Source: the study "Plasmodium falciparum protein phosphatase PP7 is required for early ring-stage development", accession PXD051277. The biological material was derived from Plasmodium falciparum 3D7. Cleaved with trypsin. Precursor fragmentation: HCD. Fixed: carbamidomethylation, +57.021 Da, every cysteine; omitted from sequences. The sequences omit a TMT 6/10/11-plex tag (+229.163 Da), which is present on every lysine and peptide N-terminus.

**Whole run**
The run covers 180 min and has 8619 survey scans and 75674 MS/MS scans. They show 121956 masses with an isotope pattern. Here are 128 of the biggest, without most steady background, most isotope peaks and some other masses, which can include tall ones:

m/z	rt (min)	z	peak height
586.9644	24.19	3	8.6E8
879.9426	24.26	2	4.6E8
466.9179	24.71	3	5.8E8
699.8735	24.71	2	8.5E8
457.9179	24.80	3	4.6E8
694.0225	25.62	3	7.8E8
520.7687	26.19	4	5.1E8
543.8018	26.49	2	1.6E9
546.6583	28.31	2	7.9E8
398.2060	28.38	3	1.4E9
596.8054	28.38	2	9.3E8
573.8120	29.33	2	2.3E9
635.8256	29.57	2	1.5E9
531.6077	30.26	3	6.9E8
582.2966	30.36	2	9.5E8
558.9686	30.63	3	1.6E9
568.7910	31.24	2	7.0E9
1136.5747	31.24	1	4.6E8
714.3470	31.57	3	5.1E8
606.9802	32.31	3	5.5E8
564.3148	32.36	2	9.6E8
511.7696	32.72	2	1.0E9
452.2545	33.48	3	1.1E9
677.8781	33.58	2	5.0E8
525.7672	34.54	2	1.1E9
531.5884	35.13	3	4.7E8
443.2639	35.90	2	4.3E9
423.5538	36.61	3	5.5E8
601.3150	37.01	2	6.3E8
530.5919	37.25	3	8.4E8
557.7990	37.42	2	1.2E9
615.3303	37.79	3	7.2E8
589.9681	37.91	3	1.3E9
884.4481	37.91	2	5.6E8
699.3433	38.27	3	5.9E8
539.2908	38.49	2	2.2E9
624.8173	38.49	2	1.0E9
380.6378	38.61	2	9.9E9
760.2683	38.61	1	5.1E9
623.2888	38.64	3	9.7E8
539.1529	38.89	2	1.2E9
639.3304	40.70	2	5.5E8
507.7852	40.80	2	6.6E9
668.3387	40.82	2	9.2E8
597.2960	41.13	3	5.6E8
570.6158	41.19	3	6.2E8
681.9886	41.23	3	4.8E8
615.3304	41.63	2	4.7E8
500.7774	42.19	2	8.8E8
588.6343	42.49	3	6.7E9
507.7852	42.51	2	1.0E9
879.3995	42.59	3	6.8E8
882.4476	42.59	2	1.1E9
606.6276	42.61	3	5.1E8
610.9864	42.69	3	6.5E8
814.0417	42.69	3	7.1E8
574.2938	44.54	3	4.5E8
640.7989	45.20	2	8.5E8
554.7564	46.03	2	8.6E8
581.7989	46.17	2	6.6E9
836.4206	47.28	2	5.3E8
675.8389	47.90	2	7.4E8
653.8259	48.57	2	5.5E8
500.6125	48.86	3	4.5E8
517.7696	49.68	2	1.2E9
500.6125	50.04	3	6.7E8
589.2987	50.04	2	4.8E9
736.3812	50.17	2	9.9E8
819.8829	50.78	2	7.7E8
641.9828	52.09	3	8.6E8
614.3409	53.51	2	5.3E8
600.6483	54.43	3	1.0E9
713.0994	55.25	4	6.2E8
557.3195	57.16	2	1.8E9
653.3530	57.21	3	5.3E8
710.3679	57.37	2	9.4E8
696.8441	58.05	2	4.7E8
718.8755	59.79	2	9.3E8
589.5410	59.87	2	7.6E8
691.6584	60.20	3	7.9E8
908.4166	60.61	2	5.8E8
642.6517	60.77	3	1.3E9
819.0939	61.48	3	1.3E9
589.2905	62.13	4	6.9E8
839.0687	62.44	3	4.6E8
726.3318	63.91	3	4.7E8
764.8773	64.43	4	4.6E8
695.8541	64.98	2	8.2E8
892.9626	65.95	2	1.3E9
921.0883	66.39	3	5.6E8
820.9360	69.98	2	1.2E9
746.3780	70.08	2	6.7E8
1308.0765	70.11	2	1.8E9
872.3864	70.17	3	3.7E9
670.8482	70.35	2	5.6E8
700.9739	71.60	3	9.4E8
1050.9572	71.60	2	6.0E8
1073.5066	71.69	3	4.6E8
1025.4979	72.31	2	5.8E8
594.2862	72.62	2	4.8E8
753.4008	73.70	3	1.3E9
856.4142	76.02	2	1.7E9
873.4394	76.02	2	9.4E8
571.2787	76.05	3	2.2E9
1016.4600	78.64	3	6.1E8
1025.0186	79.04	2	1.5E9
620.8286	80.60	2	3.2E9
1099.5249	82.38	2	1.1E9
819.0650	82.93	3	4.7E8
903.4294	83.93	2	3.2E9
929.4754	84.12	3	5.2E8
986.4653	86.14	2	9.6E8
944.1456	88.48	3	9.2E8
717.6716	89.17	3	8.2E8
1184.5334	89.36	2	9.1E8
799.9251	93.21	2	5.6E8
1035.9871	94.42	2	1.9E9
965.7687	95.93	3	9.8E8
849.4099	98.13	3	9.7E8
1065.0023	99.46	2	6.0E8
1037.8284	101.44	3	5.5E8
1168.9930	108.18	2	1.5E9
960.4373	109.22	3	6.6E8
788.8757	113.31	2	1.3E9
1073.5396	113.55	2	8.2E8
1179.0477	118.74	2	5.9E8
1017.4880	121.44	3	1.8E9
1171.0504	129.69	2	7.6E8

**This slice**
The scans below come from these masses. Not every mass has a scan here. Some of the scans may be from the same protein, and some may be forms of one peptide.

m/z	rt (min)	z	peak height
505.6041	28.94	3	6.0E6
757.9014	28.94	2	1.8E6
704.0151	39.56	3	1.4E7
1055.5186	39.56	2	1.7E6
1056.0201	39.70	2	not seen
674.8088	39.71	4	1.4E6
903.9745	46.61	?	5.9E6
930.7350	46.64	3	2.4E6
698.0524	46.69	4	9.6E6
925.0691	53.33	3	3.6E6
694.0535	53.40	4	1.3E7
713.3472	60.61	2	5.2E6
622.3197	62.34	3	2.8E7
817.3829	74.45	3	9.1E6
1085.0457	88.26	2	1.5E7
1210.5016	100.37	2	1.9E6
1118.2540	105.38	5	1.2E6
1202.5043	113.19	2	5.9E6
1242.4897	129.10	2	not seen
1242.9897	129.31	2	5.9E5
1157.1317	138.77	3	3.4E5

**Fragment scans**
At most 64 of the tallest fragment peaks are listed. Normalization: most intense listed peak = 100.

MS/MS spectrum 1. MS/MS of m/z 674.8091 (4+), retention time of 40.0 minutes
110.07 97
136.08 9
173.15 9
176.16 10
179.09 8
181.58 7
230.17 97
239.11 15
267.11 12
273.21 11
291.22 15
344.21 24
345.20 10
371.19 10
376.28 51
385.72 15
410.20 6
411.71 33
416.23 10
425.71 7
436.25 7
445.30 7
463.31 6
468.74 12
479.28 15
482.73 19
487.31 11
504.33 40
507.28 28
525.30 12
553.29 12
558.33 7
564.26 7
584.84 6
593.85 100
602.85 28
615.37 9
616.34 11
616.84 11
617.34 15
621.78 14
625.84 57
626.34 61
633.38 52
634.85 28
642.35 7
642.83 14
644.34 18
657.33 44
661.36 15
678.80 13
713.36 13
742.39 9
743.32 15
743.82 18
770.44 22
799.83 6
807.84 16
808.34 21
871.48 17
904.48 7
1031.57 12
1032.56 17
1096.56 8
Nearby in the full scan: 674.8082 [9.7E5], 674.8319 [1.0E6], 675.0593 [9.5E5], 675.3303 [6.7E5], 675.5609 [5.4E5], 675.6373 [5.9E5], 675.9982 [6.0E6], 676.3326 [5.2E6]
Candidate: NYHS[Phospho]HNYDNEEITHEQK
Certainty: 99%
Matched peaks: 110.07 (immonium H); 136.08 (immonium Y); 230.17 (tag ion); 239.11 (int TH); 267.11 (int HE); 344.21 (b1); 376.28 (y1); 385.72 (y4 2+); 425.71 (b5-H3PO4 2+); 436.25 (y5 2+); 479.28 (a2); 482.73 (b6-H3PO4 2+); 487.31 (y2-NH3); 504.33 (y2); 507.28 (b2); 564.26 (b7-H3PO4 2+); 615.37 (y3-H2O); 616.34 (a3); 621.78 (b8-H3PO4 2+); 633.38 (y3); 644.34 (b3); 678.80 (b9-H3PO4 2+); 713.36 (b4-H3PO4); 743.32 (b10-H3PO4 2+); 743.82 (b10-H3PO4 2+ M+1); 770.44 (y4); 807.84 (b11-H3PO4 2+); 808.34 (b11-H3PO4 2+ M+1); 871.48 (y5)

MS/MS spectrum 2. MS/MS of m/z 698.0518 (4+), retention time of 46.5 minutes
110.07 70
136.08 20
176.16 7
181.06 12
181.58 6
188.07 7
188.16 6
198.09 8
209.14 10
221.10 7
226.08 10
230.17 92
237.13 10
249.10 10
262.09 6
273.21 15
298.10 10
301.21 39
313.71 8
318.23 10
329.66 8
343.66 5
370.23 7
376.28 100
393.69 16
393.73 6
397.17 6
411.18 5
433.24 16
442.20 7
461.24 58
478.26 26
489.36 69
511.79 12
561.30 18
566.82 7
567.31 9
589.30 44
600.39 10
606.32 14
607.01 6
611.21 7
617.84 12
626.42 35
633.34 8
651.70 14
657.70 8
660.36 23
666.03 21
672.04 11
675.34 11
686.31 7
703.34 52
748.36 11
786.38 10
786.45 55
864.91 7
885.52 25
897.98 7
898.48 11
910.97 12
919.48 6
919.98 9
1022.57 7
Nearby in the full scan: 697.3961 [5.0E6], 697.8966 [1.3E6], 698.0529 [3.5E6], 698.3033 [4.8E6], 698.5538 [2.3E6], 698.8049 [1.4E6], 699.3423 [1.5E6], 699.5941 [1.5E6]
Candidate: ACQNM[Oxidation]NS[Phospho]YDDDQHVCHLK
Certainty: 70%
Runners-up: ACQNM[Oxidation]NSY[Phospho]DDDQHVCHLK, probability 30%
Matched peaks (best match): 110.07 (immonium H); 136.08 (immonium Y); 209.14 (int HV-CO); 230.17 (tag ion); 237.13 (int HV); 262.09 (int NM[Oxidation]); 273.21 (a1); 298.10 (int CH); 301.21 (b1); 313.71 (y3 2+); 376.28 (y1); 393.73 (y4 2+); 397.17 (int HVC); 411.18 (int CHL); 433.24 (a2); 461.24 (b2); 489.36 (y2); 511.79 (y6 2+); 561.30 (a3); 567.31 (y7-NH3 2+); 589.30 (b3); 626.42 (y3); 633.34 (y8 2+); 675.34 (a4); 686.31 (b4-NH3); 703.34 (b4); 748.36 (y10 2+); 786.38 (b5-CH4SO); 786.45 (y4); 885.52 (y5); 1022.57 (y6)

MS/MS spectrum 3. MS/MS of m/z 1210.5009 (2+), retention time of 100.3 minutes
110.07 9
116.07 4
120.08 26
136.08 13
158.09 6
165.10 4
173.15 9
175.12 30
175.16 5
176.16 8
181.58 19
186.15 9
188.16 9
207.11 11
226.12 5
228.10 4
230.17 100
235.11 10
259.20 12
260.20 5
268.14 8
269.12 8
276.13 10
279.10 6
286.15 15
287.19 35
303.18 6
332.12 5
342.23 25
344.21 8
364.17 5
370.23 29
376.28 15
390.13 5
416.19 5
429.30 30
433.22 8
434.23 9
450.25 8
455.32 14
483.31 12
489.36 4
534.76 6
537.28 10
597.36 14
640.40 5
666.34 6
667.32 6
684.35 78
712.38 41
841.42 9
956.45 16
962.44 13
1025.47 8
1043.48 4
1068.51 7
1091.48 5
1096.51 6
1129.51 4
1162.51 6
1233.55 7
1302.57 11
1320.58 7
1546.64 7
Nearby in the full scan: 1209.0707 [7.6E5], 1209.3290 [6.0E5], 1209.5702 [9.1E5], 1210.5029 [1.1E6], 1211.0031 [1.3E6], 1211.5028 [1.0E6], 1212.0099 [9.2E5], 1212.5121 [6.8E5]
Candidate: GM[Oxidation]INDEDS[Phospho]AAEYDFSFQR
Certainty: 99%
Matched peaks: 120.08 (immonium F); 136.08 (immonium Y); 158.09 (y1-NH3); 175.12 (y1); 230.17 (tag ion); 259.20 (a1); 286.15 (y2-NH3); 287.19 (b1); 303.18 (y2); 370.23 (b2-CH4SO); 433.22 (y3-NH3); 434.23 (b2); 450.25 (y3); 483.31 (b3-CH4SO); 537.28 (y4); 597.36 (b4-CH4SO); 666.34 (y5-H2O); 667.32 (y5-NH3); 684.35 (y5); 712.38 (b5-CH4SO); 841.42 (b6-CH4SO); 956.45 (b7-CH4SO); 962.44 (y7); 1091.48 (y8); 1162.51 (y9); 1233.55 (y10); 1302.57 (y11-H3PO4); 1546.64 (y13-H3PO4)

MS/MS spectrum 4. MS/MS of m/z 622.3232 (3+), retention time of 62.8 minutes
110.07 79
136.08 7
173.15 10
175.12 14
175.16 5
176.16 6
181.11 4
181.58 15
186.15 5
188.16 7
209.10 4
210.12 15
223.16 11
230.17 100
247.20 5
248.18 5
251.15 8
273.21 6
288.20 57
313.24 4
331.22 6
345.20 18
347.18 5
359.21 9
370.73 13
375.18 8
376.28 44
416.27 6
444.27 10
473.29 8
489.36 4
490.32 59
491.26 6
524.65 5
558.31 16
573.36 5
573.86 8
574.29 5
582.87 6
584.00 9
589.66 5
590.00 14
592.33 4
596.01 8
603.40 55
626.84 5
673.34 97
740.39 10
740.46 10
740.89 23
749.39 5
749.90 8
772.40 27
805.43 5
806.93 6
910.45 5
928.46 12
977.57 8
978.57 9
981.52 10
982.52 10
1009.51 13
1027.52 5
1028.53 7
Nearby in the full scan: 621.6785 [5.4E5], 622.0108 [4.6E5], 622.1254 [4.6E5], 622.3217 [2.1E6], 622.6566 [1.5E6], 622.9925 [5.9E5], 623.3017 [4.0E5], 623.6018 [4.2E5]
Candidate: DVNDVSS[Phospho]VHLNK
Certainty: 55%
Runners-up: DVNDVS[Phospho]SVHLNK, probability 45%
Matched peaks (best match): 110.07 (immonium H); 223.16 (int HL-CO); 230.17 (tag ion); 251.15 (int HL); 345.20 (b1); 370.73 (y4 2+); 376.28 (y1); 416.27 (a2); 444.27 (b2); 473.29 (y2-NH3); 490.32 (y2); 558.31 (b3); 589.66 (parent-H3PO4 3+); 603.40 (y3); 673.34 (b4); 740.46 (y4); 772.40 (b5); 928.46 (b7-H3PO4); 1027.52 (b8-H3PO4); 1028.53 (b8-H3PO4 M+1)

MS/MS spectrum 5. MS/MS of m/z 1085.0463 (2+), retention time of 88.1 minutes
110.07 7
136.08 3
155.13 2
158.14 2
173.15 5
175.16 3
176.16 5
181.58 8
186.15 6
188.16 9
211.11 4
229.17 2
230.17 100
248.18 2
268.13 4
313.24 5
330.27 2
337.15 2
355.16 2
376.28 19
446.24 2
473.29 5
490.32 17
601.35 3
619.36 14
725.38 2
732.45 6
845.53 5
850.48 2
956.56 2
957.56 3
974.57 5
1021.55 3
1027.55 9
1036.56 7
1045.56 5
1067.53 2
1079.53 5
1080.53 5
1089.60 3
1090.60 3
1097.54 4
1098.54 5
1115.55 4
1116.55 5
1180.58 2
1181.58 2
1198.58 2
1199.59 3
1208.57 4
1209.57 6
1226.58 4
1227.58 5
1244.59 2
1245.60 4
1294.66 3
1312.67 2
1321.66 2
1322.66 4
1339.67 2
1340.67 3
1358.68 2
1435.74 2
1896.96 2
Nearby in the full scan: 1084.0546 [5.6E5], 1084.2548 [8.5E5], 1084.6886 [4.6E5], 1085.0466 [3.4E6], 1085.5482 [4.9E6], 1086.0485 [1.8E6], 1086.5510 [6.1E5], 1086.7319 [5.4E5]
Candidate: no reliable match

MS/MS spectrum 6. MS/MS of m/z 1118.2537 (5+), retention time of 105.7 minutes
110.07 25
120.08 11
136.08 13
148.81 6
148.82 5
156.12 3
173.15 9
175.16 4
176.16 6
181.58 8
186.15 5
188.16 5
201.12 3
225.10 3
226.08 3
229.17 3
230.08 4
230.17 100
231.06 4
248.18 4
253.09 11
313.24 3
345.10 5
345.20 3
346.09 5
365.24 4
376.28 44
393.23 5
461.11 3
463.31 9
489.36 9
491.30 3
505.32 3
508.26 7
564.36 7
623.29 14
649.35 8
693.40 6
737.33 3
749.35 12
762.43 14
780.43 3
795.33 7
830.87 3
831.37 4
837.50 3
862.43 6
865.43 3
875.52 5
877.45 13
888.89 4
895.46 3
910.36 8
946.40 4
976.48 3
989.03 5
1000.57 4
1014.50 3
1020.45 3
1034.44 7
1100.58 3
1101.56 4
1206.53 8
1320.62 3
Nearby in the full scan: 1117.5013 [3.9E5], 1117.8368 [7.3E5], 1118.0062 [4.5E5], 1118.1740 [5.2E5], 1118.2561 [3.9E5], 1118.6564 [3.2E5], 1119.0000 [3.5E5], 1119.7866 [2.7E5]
Candidate: YDDGDDKYDDDDNKYDDDDDIYDDDDDFNFDHDS[Phospho]ETSK with an M+1 precursor
Certainty: 45%
Runners-up: YDDGDDKYDDDDNKYDDDDDIY[Phospho]DDDDDFN[Deamidated]FDHDSETSK, probability 15%; YDDGDDKYDDDDN[Deamidated]KYDDDDDIY[Phospho]DDDDDFNFDHDSETSK, probability 10%; YDDGDDKYDDDDNKYDDDDDIY[Phospho]DDDDDFNFDHDSETSK with an M+1 precursor, probability 10%
Matched peaks (best match): 110.07 (immonium H); 120.08 (immonium F); 136.08 (immonium Y); 230.17 (tag ion); 345.10 (int DDN); 346.09 (int DDD); 365.24 (a1); 376.28 (y1); 393.23 (b1); 461.11 (int DDDD); 463.31 (y2); 508.26 (b2); 564.36 (y3); 623.29 (b3); 693.40 (y4); 762.43 (y5-H3PO4); 795.33 (b5); 830.87 (b10 2+); 831.37 (b10 2+ M+1); 877.45 (y6-H3PO4); 910.36 (b6); 1014.50 (y7-H3PO4)

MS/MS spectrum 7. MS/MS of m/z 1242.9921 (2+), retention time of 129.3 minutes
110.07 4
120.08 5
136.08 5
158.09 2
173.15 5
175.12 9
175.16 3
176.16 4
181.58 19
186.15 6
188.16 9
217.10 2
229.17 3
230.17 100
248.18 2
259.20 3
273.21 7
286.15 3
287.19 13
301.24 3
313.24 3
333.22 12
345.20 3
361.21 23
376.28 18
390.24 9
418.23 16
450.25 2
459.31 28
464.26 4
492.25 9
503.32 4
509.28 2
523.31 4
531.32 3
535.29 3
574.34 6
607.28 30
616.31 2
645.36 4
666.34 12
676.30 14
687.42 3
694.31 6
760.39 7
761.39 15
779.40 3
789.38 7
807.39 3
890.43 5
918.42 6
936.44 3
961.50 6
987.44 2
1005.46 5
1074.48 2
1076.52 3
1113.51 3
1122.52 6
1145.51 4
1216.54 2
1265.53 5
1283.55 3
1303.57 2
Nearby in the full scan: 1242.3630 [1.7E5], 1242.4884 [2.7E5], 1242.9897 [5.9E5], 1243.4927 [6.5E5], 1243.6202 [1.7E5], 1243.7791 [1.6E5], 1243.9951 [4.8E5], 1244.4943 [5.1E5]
Candidate: GMINDEDS[Phospho]AAEYDFS[Phospho]FQR with an M+1 precursor
Certainty: 55%
Runners-up: GMINDEDSAAEY[Phospho]DFS[Phospho]FQR with an M+1 precursor, probability 15%
Matched peaks (best match): 120.08 (immonium F); 136.08 (immonium Y); 158.09 (y1-NH3); 175.12 (y1); 230.17 (tag ion); 259.20 (a1); 286.15 (y2-NH3); 287.19 (b1); 390.24 (a2); 418.23 (b2); 450.25 (y3); 503.32 (a3); 531.32 (b3); 645.36 (b4); 666.34 (y5-H3PO4); 760.39 (b5); 761.39 (b5 M+1)

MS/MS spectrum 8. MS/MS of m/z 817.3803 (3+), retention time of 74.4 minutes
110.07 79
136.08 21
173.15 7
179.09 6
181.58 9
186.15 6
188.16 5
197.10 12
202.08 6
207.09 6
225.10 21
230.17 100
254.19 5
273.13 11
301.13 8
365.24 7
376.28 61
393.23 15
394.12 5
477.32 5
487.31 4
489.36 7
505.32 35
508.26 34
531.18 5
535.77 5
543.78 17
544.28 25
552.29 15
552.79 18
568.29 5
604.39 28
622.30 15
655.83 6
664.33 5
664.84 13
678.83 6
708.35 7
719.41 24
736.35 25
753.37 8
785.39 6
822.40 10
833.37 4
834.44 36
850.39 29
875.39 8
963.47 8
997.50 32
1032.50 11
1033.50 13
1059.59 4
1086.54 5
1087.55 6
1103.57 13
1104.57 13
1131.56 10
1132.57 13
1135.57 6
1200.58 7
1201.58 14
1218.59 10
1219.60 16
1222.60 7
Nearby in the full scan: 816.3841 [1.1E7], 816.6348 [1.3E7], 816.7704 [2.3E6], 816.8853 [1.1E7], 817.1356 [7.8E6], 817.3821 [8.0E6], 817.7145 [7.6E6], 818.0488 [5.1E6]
Candidate: YDNNNLS[Phospho]VSHYDDVEK
Certainty: 80%
Runners-up: YDNNNLSVS[Phospho]HYDDVEK, probability 20%
Matched peaks (best match): 110.07 (immonium H); 136.08 (immonium Y); 197.10 (int SH-CO); 207.09 (int SH-H2O); 225.10 (int SH); 230.17 (tag ion); 273.13 (int HY-CO); 301.13 (int HY); 365.24 (a1); 376.28 (y1); 393.23 (b1); 394.12 (int YDD); 487.31 (y2-H2O); 505.32 (y2); 508.26 (b2); 531.18 (int HYDD); 604.39 (y3); 622.30 (b3); 708.35 (a4); 719.41 (y4); 736.35 (b4); 822.40 (a5); 833.37 (b5-NH3); 834.44 (y5); 850.39 (b5); 963.47 (b6); 997.50 (y6); 1032.50 (b7-H3PO4); 1033.50 (b7-H3PO4 M+1); 1131.56 (b8-H3PO4); 1132.57 (b8-H3PO4 M+1); 1218.59 (b9-H3PO4)

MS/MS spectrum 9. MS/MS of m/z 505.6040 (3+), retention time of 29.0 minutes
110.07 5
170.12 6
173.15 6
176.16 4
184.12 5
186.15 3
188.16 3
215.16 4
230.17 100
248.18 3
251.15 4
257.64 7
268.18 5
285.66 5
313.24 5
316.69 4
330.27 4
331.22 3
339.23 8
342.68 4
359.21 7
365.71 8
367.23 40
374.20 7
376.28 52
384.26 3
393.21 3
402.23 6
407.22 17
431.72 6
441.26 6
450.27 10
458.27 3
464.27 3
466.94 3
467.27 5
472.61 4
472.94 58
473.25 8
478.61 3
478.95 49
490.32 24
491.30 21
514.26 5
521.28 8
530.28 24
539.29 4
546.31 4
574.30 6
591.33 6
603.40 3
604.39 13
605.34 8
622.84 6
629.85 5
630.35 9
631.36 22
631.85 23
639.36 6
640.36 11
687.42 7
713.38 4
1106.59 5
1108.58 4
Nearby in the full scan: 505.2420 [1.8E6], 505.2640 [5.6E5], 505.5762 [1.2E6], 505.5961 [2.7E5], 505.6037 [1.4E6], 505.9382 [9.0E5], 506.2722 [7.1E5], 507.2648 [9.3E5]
Candidate: ENTRT[Phospho]IDK
Certainty: 95%
Matched peaks: 230.17 (tag ion); 331.22 (a1); 359.21 (b1); 365.71 (b4 2+); 376.28 (y1); 407.22 (b5-H3PO4 2+); 472.94 (parent-H3PO4 3+); 473.25 (b2); 491.30 (y2); 521.28 (b7-H3PO4 2+); 546.31 (a3); 574.30 (b3); 604.39 (y3); 687.42 (y4-H3PO4); 713.38 (b4-NH3)

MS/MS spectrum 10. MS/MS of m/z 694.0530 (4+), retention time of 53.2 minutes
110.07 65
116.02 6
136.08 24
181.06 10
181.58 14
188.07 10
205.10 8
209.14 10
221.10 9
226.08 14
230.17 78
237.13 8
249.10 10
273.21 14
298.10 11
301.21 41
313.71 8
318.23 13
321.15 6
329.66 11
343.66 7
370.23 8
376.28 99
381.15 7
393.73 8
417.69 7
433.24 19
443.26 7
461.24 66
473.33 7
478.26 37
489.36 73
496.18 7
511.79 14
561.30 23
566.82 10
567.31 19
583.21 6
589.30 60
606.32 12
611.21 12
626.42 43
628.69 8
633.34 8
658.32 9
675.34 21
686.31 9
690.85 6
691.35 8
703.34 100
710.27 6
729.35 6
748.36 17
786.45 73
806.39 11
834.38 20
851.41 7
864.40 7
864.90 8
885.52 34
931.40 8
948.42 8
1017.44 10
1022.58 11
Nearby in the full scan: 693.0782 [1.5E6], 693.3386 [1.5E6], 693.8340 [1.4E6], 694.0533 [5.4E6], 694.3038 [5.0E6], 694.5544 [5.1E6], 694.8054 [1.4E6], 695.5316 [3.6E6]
Candidate: ACQNMNS[Phospho]YDDDQHVCHLK
Certainty: 95%
Matched peaks: 110.07 (immonium H); 136.08 (immonium Y); 209.14 (int HV-CO); 230.17 (tag ion); 237.13 (int HV); 273.21 (a1); 298.10 (int CH); 301.21 (b1); 313.71 (y3 2+); 376.28 (y1); 381.15 (int DQH); 393.73 (y4 2+); 433.24 (a2); 443.26 (y5 2+); 461.24 (b2); 489.36 (y2); 496.18 (int DDQH); 511.79 (y6 2+); 561.30 (a3); 567.31 (y7-NH3 2+); 589.30 (b3); 626.42 (y3); 633.34 (y8 2+); 675.34 (a4); 686.31 (b4-NH3); 690.85 (y9 2+); 691.35 (y9 2+ M+1); 703.34 (b4); 748.36 (y10 2+); 786.45 (y4); 806.39 (a5); 834.38 (b5); 864.40 (y12-H3PO4 2+); 864.90 (y12-H3PO4 2+ M+1); 885.52 (y5); 931.40 (b6-NH3); 948.42 (b6); 1017.44 (b7-H3PO4); 1022.58 (y6)

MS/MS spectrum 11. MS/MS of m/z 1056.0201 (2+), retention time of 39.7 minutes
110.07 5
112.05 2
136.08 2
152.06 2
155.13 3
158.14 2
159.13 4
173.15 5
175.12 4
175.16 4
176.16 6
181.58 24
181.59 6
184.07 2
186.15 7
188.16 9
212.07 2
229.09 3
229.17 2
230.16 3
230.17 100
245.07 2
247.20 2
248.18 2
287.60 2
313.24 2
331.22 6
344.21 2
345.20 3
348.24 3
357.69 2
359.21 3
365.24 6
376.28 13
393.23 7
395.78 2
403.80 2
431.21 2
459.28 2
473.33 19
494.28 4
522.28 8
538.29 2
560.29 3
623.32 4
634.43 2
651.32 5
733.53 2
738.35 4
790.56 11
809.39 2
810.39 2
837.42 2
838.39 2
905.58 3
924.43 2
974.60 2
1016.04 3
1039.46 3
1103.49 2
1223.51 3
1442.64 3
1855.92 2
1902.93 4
Candidate: YEESANDS[Phospho]DGKK with an M+1 precursor
Certainty: 99%
Matched peaks: 136.08 (immonium Y); 230.17 (tag ion); 365.24 (a1); 376.28 (y1); 393.23 (b1); 494.28 (a2); 522.28 (b2); 623.32 (a3); 651.32 (b3); 733.53 (y2); 738.35 (b4); 790.56 (y3); 809.39 (b5); 810.39 (b5 M+1); 905.58 (y4); 974.60 (y5-H3PO4)

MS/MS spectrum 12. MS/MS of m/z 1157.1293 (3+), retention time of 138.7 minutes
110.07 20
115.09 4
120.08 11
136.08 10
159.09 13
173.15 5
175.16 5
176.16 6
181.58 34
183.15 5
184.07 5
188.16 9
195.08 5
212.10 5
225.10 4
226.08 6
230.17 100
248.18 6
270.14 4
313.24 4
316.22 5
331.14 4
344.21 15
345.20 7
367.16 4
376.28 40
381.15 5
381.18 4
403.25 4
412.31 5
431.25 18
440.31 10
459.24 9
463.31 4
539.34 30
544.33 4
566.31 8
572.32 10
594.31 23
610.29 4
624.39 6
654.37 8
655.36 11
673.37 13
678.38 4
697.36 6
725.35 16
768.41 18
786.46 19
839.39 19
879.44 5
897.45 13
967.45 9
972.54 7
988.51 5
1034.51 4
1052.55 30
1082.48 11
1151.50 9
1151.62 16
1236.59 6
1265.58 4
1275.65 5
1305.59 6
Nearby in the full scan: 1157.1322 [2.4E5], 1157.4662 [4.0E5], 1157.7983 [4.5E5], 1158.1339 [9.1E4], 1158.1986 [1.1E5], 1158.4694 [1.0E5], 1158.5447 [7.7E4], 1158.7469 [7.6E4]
Candidate: NSYMNQDS[Phospho]LFS[Phospho]NYIDS[Phospho]SHENDYK
Certainty: 30%
Runners-up: NSYMNQDS[Phospho]LFSNY[Phospho]IDS[Phospho]SHENDYK, probability 15%; NSYMNQDS[Phospho]LFS[Phospho]NYIDSS[Phospho]HENDYK, probability 15%; NSYMNQDS[Phospho]LFSNY[Phospho]IDSS[Phospho]HENDYK, probability 10%
Matched peaks (best match): 110.07 (immonium H); 120.08 (immonium F); 136.08 (immonium Y); 225.10 (int SH); 230.17 (tag ion); 316.22 (a1); 344.21 (b1); 376.28 (y1); 381.15 (int HEN); 403.25 (a2); 431.25 (b2); 539.34 (y2); 566.31 (a3); 594.31 (b3); 654.37 (y3); 697.36 (a4); 725.35 (b4); 768.41 (y4); 839.39 (b5); 879.44 (y5-H2O); 897.45 (y5); 967.45 (b6); 1034.51 (y6); 1082.48 (b7); 1151.50 (b8-H3PO4); 1305.59 (y9-H3PO4)

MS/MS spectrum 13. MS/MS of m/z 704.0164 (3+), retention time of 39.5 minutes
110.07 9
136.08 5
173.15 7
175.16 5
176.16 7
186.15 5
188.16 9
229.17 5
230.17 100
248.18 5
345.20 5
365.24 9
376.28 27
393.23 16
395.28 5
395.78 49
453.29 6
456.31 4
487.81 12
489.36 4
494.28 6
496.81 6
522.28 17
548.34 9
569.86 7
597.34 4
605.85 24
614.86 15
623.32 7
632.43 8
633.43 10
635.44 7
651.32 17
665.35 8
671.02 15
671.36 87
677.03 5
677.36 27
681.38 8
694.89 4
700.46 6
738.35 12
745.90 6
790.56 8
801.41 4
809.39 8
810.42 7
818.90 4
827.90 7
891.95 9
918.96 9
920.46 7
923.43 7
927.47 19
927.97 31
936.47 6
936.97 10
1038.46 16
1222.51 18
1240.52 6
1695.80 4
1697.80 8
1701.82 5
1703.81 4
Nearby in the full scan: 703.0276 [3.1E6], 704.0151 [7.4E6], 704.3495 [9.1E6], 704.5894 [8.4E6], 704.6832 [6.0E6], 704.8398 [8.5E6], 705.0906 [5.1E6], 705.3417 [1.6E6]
Candidate: YEESANDS[Phospho]DGKK
Certainty: 99%
Matched peaks: 136.08 (immonium Y); 230.17 (tag ion); 365.24 (a1); 376.28 (y1); 393.23 (b1); 395.78 (y3 2+); 453.29 (y4 2+); 487.81 (y5-H3PO4 2+); 494.28 (a2); 522.28 (b2); 623.32 (a3); 651.32 (b3); 671.36 (parent-H3PO4 3+); 681.38 (y9-H3PO4 2+); 738.35 (b4); 745.90 (y10-H3PO4 2+); 790.56 (y3); 809.39 (b5); 810.42 (y11-H3PO4 2+); 818.90 (b11-H3PO4 2+); 923.43 (b6); 1038.46 (b7); 1222.51 (b9-H3PO4)

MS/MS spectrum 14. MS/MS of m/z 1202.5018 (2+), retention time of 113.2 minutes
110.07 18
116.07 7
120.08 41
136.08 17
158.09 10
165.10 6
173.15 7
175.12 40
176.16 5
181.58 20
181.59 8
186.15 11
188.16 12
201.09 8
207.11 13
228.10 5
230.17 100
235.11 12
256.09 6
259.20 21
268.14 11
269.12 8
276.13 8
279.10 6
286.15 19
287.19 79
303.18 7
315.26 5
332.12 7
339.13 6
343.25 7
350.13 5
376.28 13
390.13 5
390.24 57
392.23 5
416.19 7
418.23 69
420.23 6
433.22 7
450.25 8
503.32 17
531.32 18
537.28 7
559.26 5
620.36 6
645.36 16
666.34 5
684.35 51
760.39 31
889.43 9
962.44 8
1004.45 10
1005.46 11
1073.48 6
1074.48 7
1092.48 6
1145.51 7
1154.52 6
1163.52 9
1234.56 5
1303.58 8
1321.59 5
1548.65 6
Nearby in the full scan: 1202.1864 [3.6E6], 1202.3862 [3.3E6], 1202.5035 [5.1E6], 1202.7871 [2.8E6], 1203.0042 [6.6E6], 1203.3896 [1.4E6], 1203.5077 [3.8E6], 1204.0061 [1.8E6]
Relative to scan 3, the neutral mass is about 16.00 Da lighter. Recurring here: scan 3's b1, y1, y2, y3, y4, y5 and y7. Moved by the same mass: that scan's b2 to 418.23.
Candidate: GMINDEDS[Phospho]AAEYDFSFQR
Certainty: 99%
Matched peaks: 120.08 (immonium F); 136.08 (immonium Y); 158.09 (y1-NH3); 175.12 (y1); 201.09 (int AE); 207.11 (int FS-CO); 230.17 (tag ion); 235.11 (int FS); 259.20 (a1); 276.13 (int FQ); 279.10 (int YD); 286.15 (y2-NH3); 287.19 (b1); 303.18 (y2); 332.12 (int DFS-H2O); 350.13 (int DFS); 390.24 (a2); 418.23 (b2); 433.22 (y3-NH3); 450.25 (y3); 503.32 (a3); 531.32 (b3); 537.28 (y4); 645.36 (b4); 666.34 (y5-H2O); 684.35 (y5); 760.39 (b5); 889.43 (b6); 962.44 (y7); 1004.45 (b7); 1005.46 (b7 M+1); 1073.48 (b8-H3PO4); 1074.48 (b8-H3PO4 M+1)

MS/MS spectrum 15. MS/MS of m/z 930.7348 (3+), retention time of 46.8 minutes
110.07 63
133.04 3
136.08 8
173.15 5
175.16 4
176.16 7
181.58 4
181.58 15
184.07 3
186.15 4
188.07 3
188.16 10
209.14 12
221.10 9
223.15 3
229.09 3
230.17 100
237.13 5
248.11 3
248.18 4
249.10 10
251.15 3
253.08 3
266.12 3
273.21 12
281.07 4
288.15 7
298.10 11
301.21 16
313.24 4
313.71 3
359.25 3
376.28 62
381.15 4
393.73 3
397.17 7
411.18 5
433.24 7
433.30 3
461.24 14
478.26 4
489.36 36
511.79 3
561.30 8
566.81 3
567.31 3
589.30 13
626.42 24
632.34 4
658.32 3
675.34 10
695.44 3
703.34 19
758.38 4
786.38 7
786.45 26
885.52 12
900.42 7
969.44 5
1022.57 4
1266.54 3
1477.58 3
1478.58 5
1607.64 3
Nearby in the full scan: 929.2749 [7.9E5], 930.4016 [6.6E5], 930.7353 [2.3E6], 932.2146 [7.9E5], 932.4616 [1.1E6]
Candidate: ACQNM[Oxidation]NSY[Phospho]DDDQHVCHLK with an M+1 precursor
Certainty: 50%
Runners-up: ACQNM[Oxidation]NS[Phospho]YDDDQHVCHLK with an M+1 precursor, probability 45%
Matched peaks (best match): 110.07 (immonium H); 133.04 (immonium C(cam)); 136.08 (immonium Y); 209.14 (int HV-CO); 223.15 (int HL-CO); 230.17 (tag ion); 237.13 (int HV); 251.15 (int HL); 266.12 (int QH); 273.21 (a1); 298.10 (int CH); 301.21 (b1); 313.71 (y3 2+); 359.25 (y1-NH3); 376.28 (y1); 381.15 (int DQH); 393.73 (y4 2+); 397.17 (int HVC); 411.18 (int CHL); 433.24 (a2); 461.24 (b2); 489.36 (y2); 511.79 (y6 2+); 561.30 (a3); 567.31 (y7-NH3 2+); 589.30 (b3); 626.42 (y3); 675.34 (a4); 703.34 (b4); 786.38 (b5-CH4SO); 786.45 (y4); 885.52 (y5); 900.42 (b6-CH4SO); 1022.57 (y6)

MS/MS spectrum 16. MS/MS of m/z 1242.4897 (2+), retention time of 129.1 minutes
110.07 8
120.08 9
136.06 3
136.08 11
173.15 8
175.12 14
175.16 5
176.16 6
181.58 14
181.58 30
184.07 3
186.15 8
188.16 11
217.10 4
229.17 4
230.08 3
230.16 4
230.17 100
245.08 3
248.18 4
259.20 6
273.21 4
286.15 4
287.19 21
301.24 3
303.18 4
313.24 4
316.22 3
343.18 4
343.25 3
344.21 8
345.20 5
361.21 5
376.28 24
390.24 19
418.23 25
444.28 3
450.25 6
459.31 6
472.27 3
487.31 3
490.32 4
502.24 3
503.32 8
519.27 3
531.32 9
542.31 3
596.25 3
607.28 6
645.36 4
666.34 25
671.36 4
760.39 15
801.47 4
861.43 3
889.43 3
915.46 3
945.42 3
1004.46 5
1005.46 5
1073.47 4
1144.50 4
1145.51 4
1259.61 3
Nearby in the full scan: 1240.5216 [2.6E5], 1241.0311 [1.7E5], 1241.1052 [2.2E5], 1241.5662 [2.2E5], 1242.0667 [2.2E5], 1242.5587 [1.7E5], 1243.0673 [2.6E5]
Compared with scan 14, the neutral mass is about 79.98 Da heavier. The peaks in common include scan 14's b3, b4, b5, b6, b7, y1, y2 and y3.
Candidate: GMINDEDS[Phospho]AAEYDFS[Phospho]FQR
Certainty: 95%
Matched peaks: 120.08 (immonium F); 136.08 (immonium Y); 175.12 (y1); 230.17 (tag ion); 259.20 (a1); 286.15 (y2-NH3); 287.19 (b1); 303.18 (y2); 390.24 (a2); 418.23 (b2); 450.25 (y3); 503.32 (a3); 519.27 (y4-H3PO4); 531.32 (b3); 645.36 (b4); 666.34 (y5-H3PO4); 760.39 (b5); 861.43 (a6); 889.43 (b6); 1004.46 (b7); 1005.46 (b7 M+1); 1073.47 (b8-H3PO4); 1144.50 (b9-H3PO4); 1145.51 (b9-H3PO4 M+1)

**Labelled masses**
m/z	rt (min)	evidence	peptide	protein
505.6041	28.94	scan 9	ENTRT[Phospho]IDK	non-specific serine/threonine protein kinase (O77385)
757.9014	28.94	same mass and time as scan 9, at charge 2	ENTRT[Phospho]IDK	non-specific serine/threonine protein kinase (O77385)
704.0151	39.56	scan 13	YEESANDS[Phospho]DGKK	Phd finger protein, putative (O77336)
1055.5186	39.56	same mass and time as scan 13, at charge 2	YEESANDS[Phospho]DGKK	Phd finger protein, putative (O77336)
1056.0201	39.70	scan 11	YEESANDS[Phospho]DGKK with an M+1 precursor	Phd finger protein, putative (O77336)
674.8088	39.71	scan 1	NYHS[Phospho]HNYDNEEITHEQK	Phd finger protein, putative (O77336)
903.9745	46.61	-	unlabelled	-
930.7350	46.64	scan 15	ACQNM[Oxidation]NSY[Phospho]DDDQHVCHLK with an M+1 precursor (site uncertain)	Phd finger protein, putative (O77336)
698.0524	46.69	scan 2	ACQNM[Oxidation]NS[Phospho]YDDDQHVCHLK (site uncertain)	Phd finger protein, putative (O77336)
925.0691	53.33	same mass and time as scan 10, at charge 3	ACQNMNS[Phospho]YDDDQHVCHLK	Phd finger protein, putative (O77336)
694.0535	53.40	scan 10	ACQNMNS[Phospho]YDDDQHVCHLK	Phd finger protein, putative (O77336)
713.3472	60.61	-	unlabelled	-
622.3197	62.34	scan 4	DVNDVSS[Phospho]VHLNK (site uncertain)	Phd finger protein, putative (O77336)
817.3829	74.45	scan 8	YDNNNLS[Phospho]VSHYDDVEK (site uncertain)	non-specific serine/threonine protein kinase (O77385)
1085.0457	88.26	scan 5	unlabelled	-
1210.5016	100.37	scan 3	GM[Oxidation]INDEDS[Phospho]AAEYDFSFQR	non-specific serine/threonine protein kinase (O77385)
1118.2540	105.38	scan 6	YDDGDDKYDDDDNKYDDDDDIYDDDDDFNFDHDS[Phospho]ETSK with an M+1 precursor (only a guess)	Phd finger protein, putative (O77336), if the peptide is right
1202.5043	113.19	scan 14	GMINDEDS[Phospho]AAEYDFSFQR	non-specific serine/threonine protein kinase (O77385)
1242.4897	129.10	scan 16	GMINDEDS[Phospho]AAEYDFS[Phospho]FQR	non-specific serine/threonine protein kinase (O77385)
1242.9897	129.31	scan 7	GMINDEDS[Phospho]AAEYDFS[Phospho]FQR with an M+1 precursor (uncertain)	non-specific serine/threonine protein kinase (O77385), if the peptide is right
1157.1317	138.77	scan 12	NSYMNQDS[Phospho]LFS[Phospho]NYIDS[Phospho]SHENDYK (only a guess)	Phd finger protein, putative (O77336), if the peptide is right

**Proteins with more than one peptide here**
- Scans 1, 2, 4, 10, 11, 13 and 15: 4 peptides of Phd finger protein, putative (PF3D7_0310200, O77336). These scans cover residues 368-385, 1068-1079, 1296-1312 and 1430-1441 of its 4550 residues. Scans 6 and 12 may belong here too.
- Scans 3, 8, 9, 14 and 16: 3 peptides of non-specific serine/threonine protein kinase (PF3D7_0317200, O77385). These scans cover residues 624-639, 970-987 and 1215-1222 of its 1553 residues. Scan 7 may belong here too.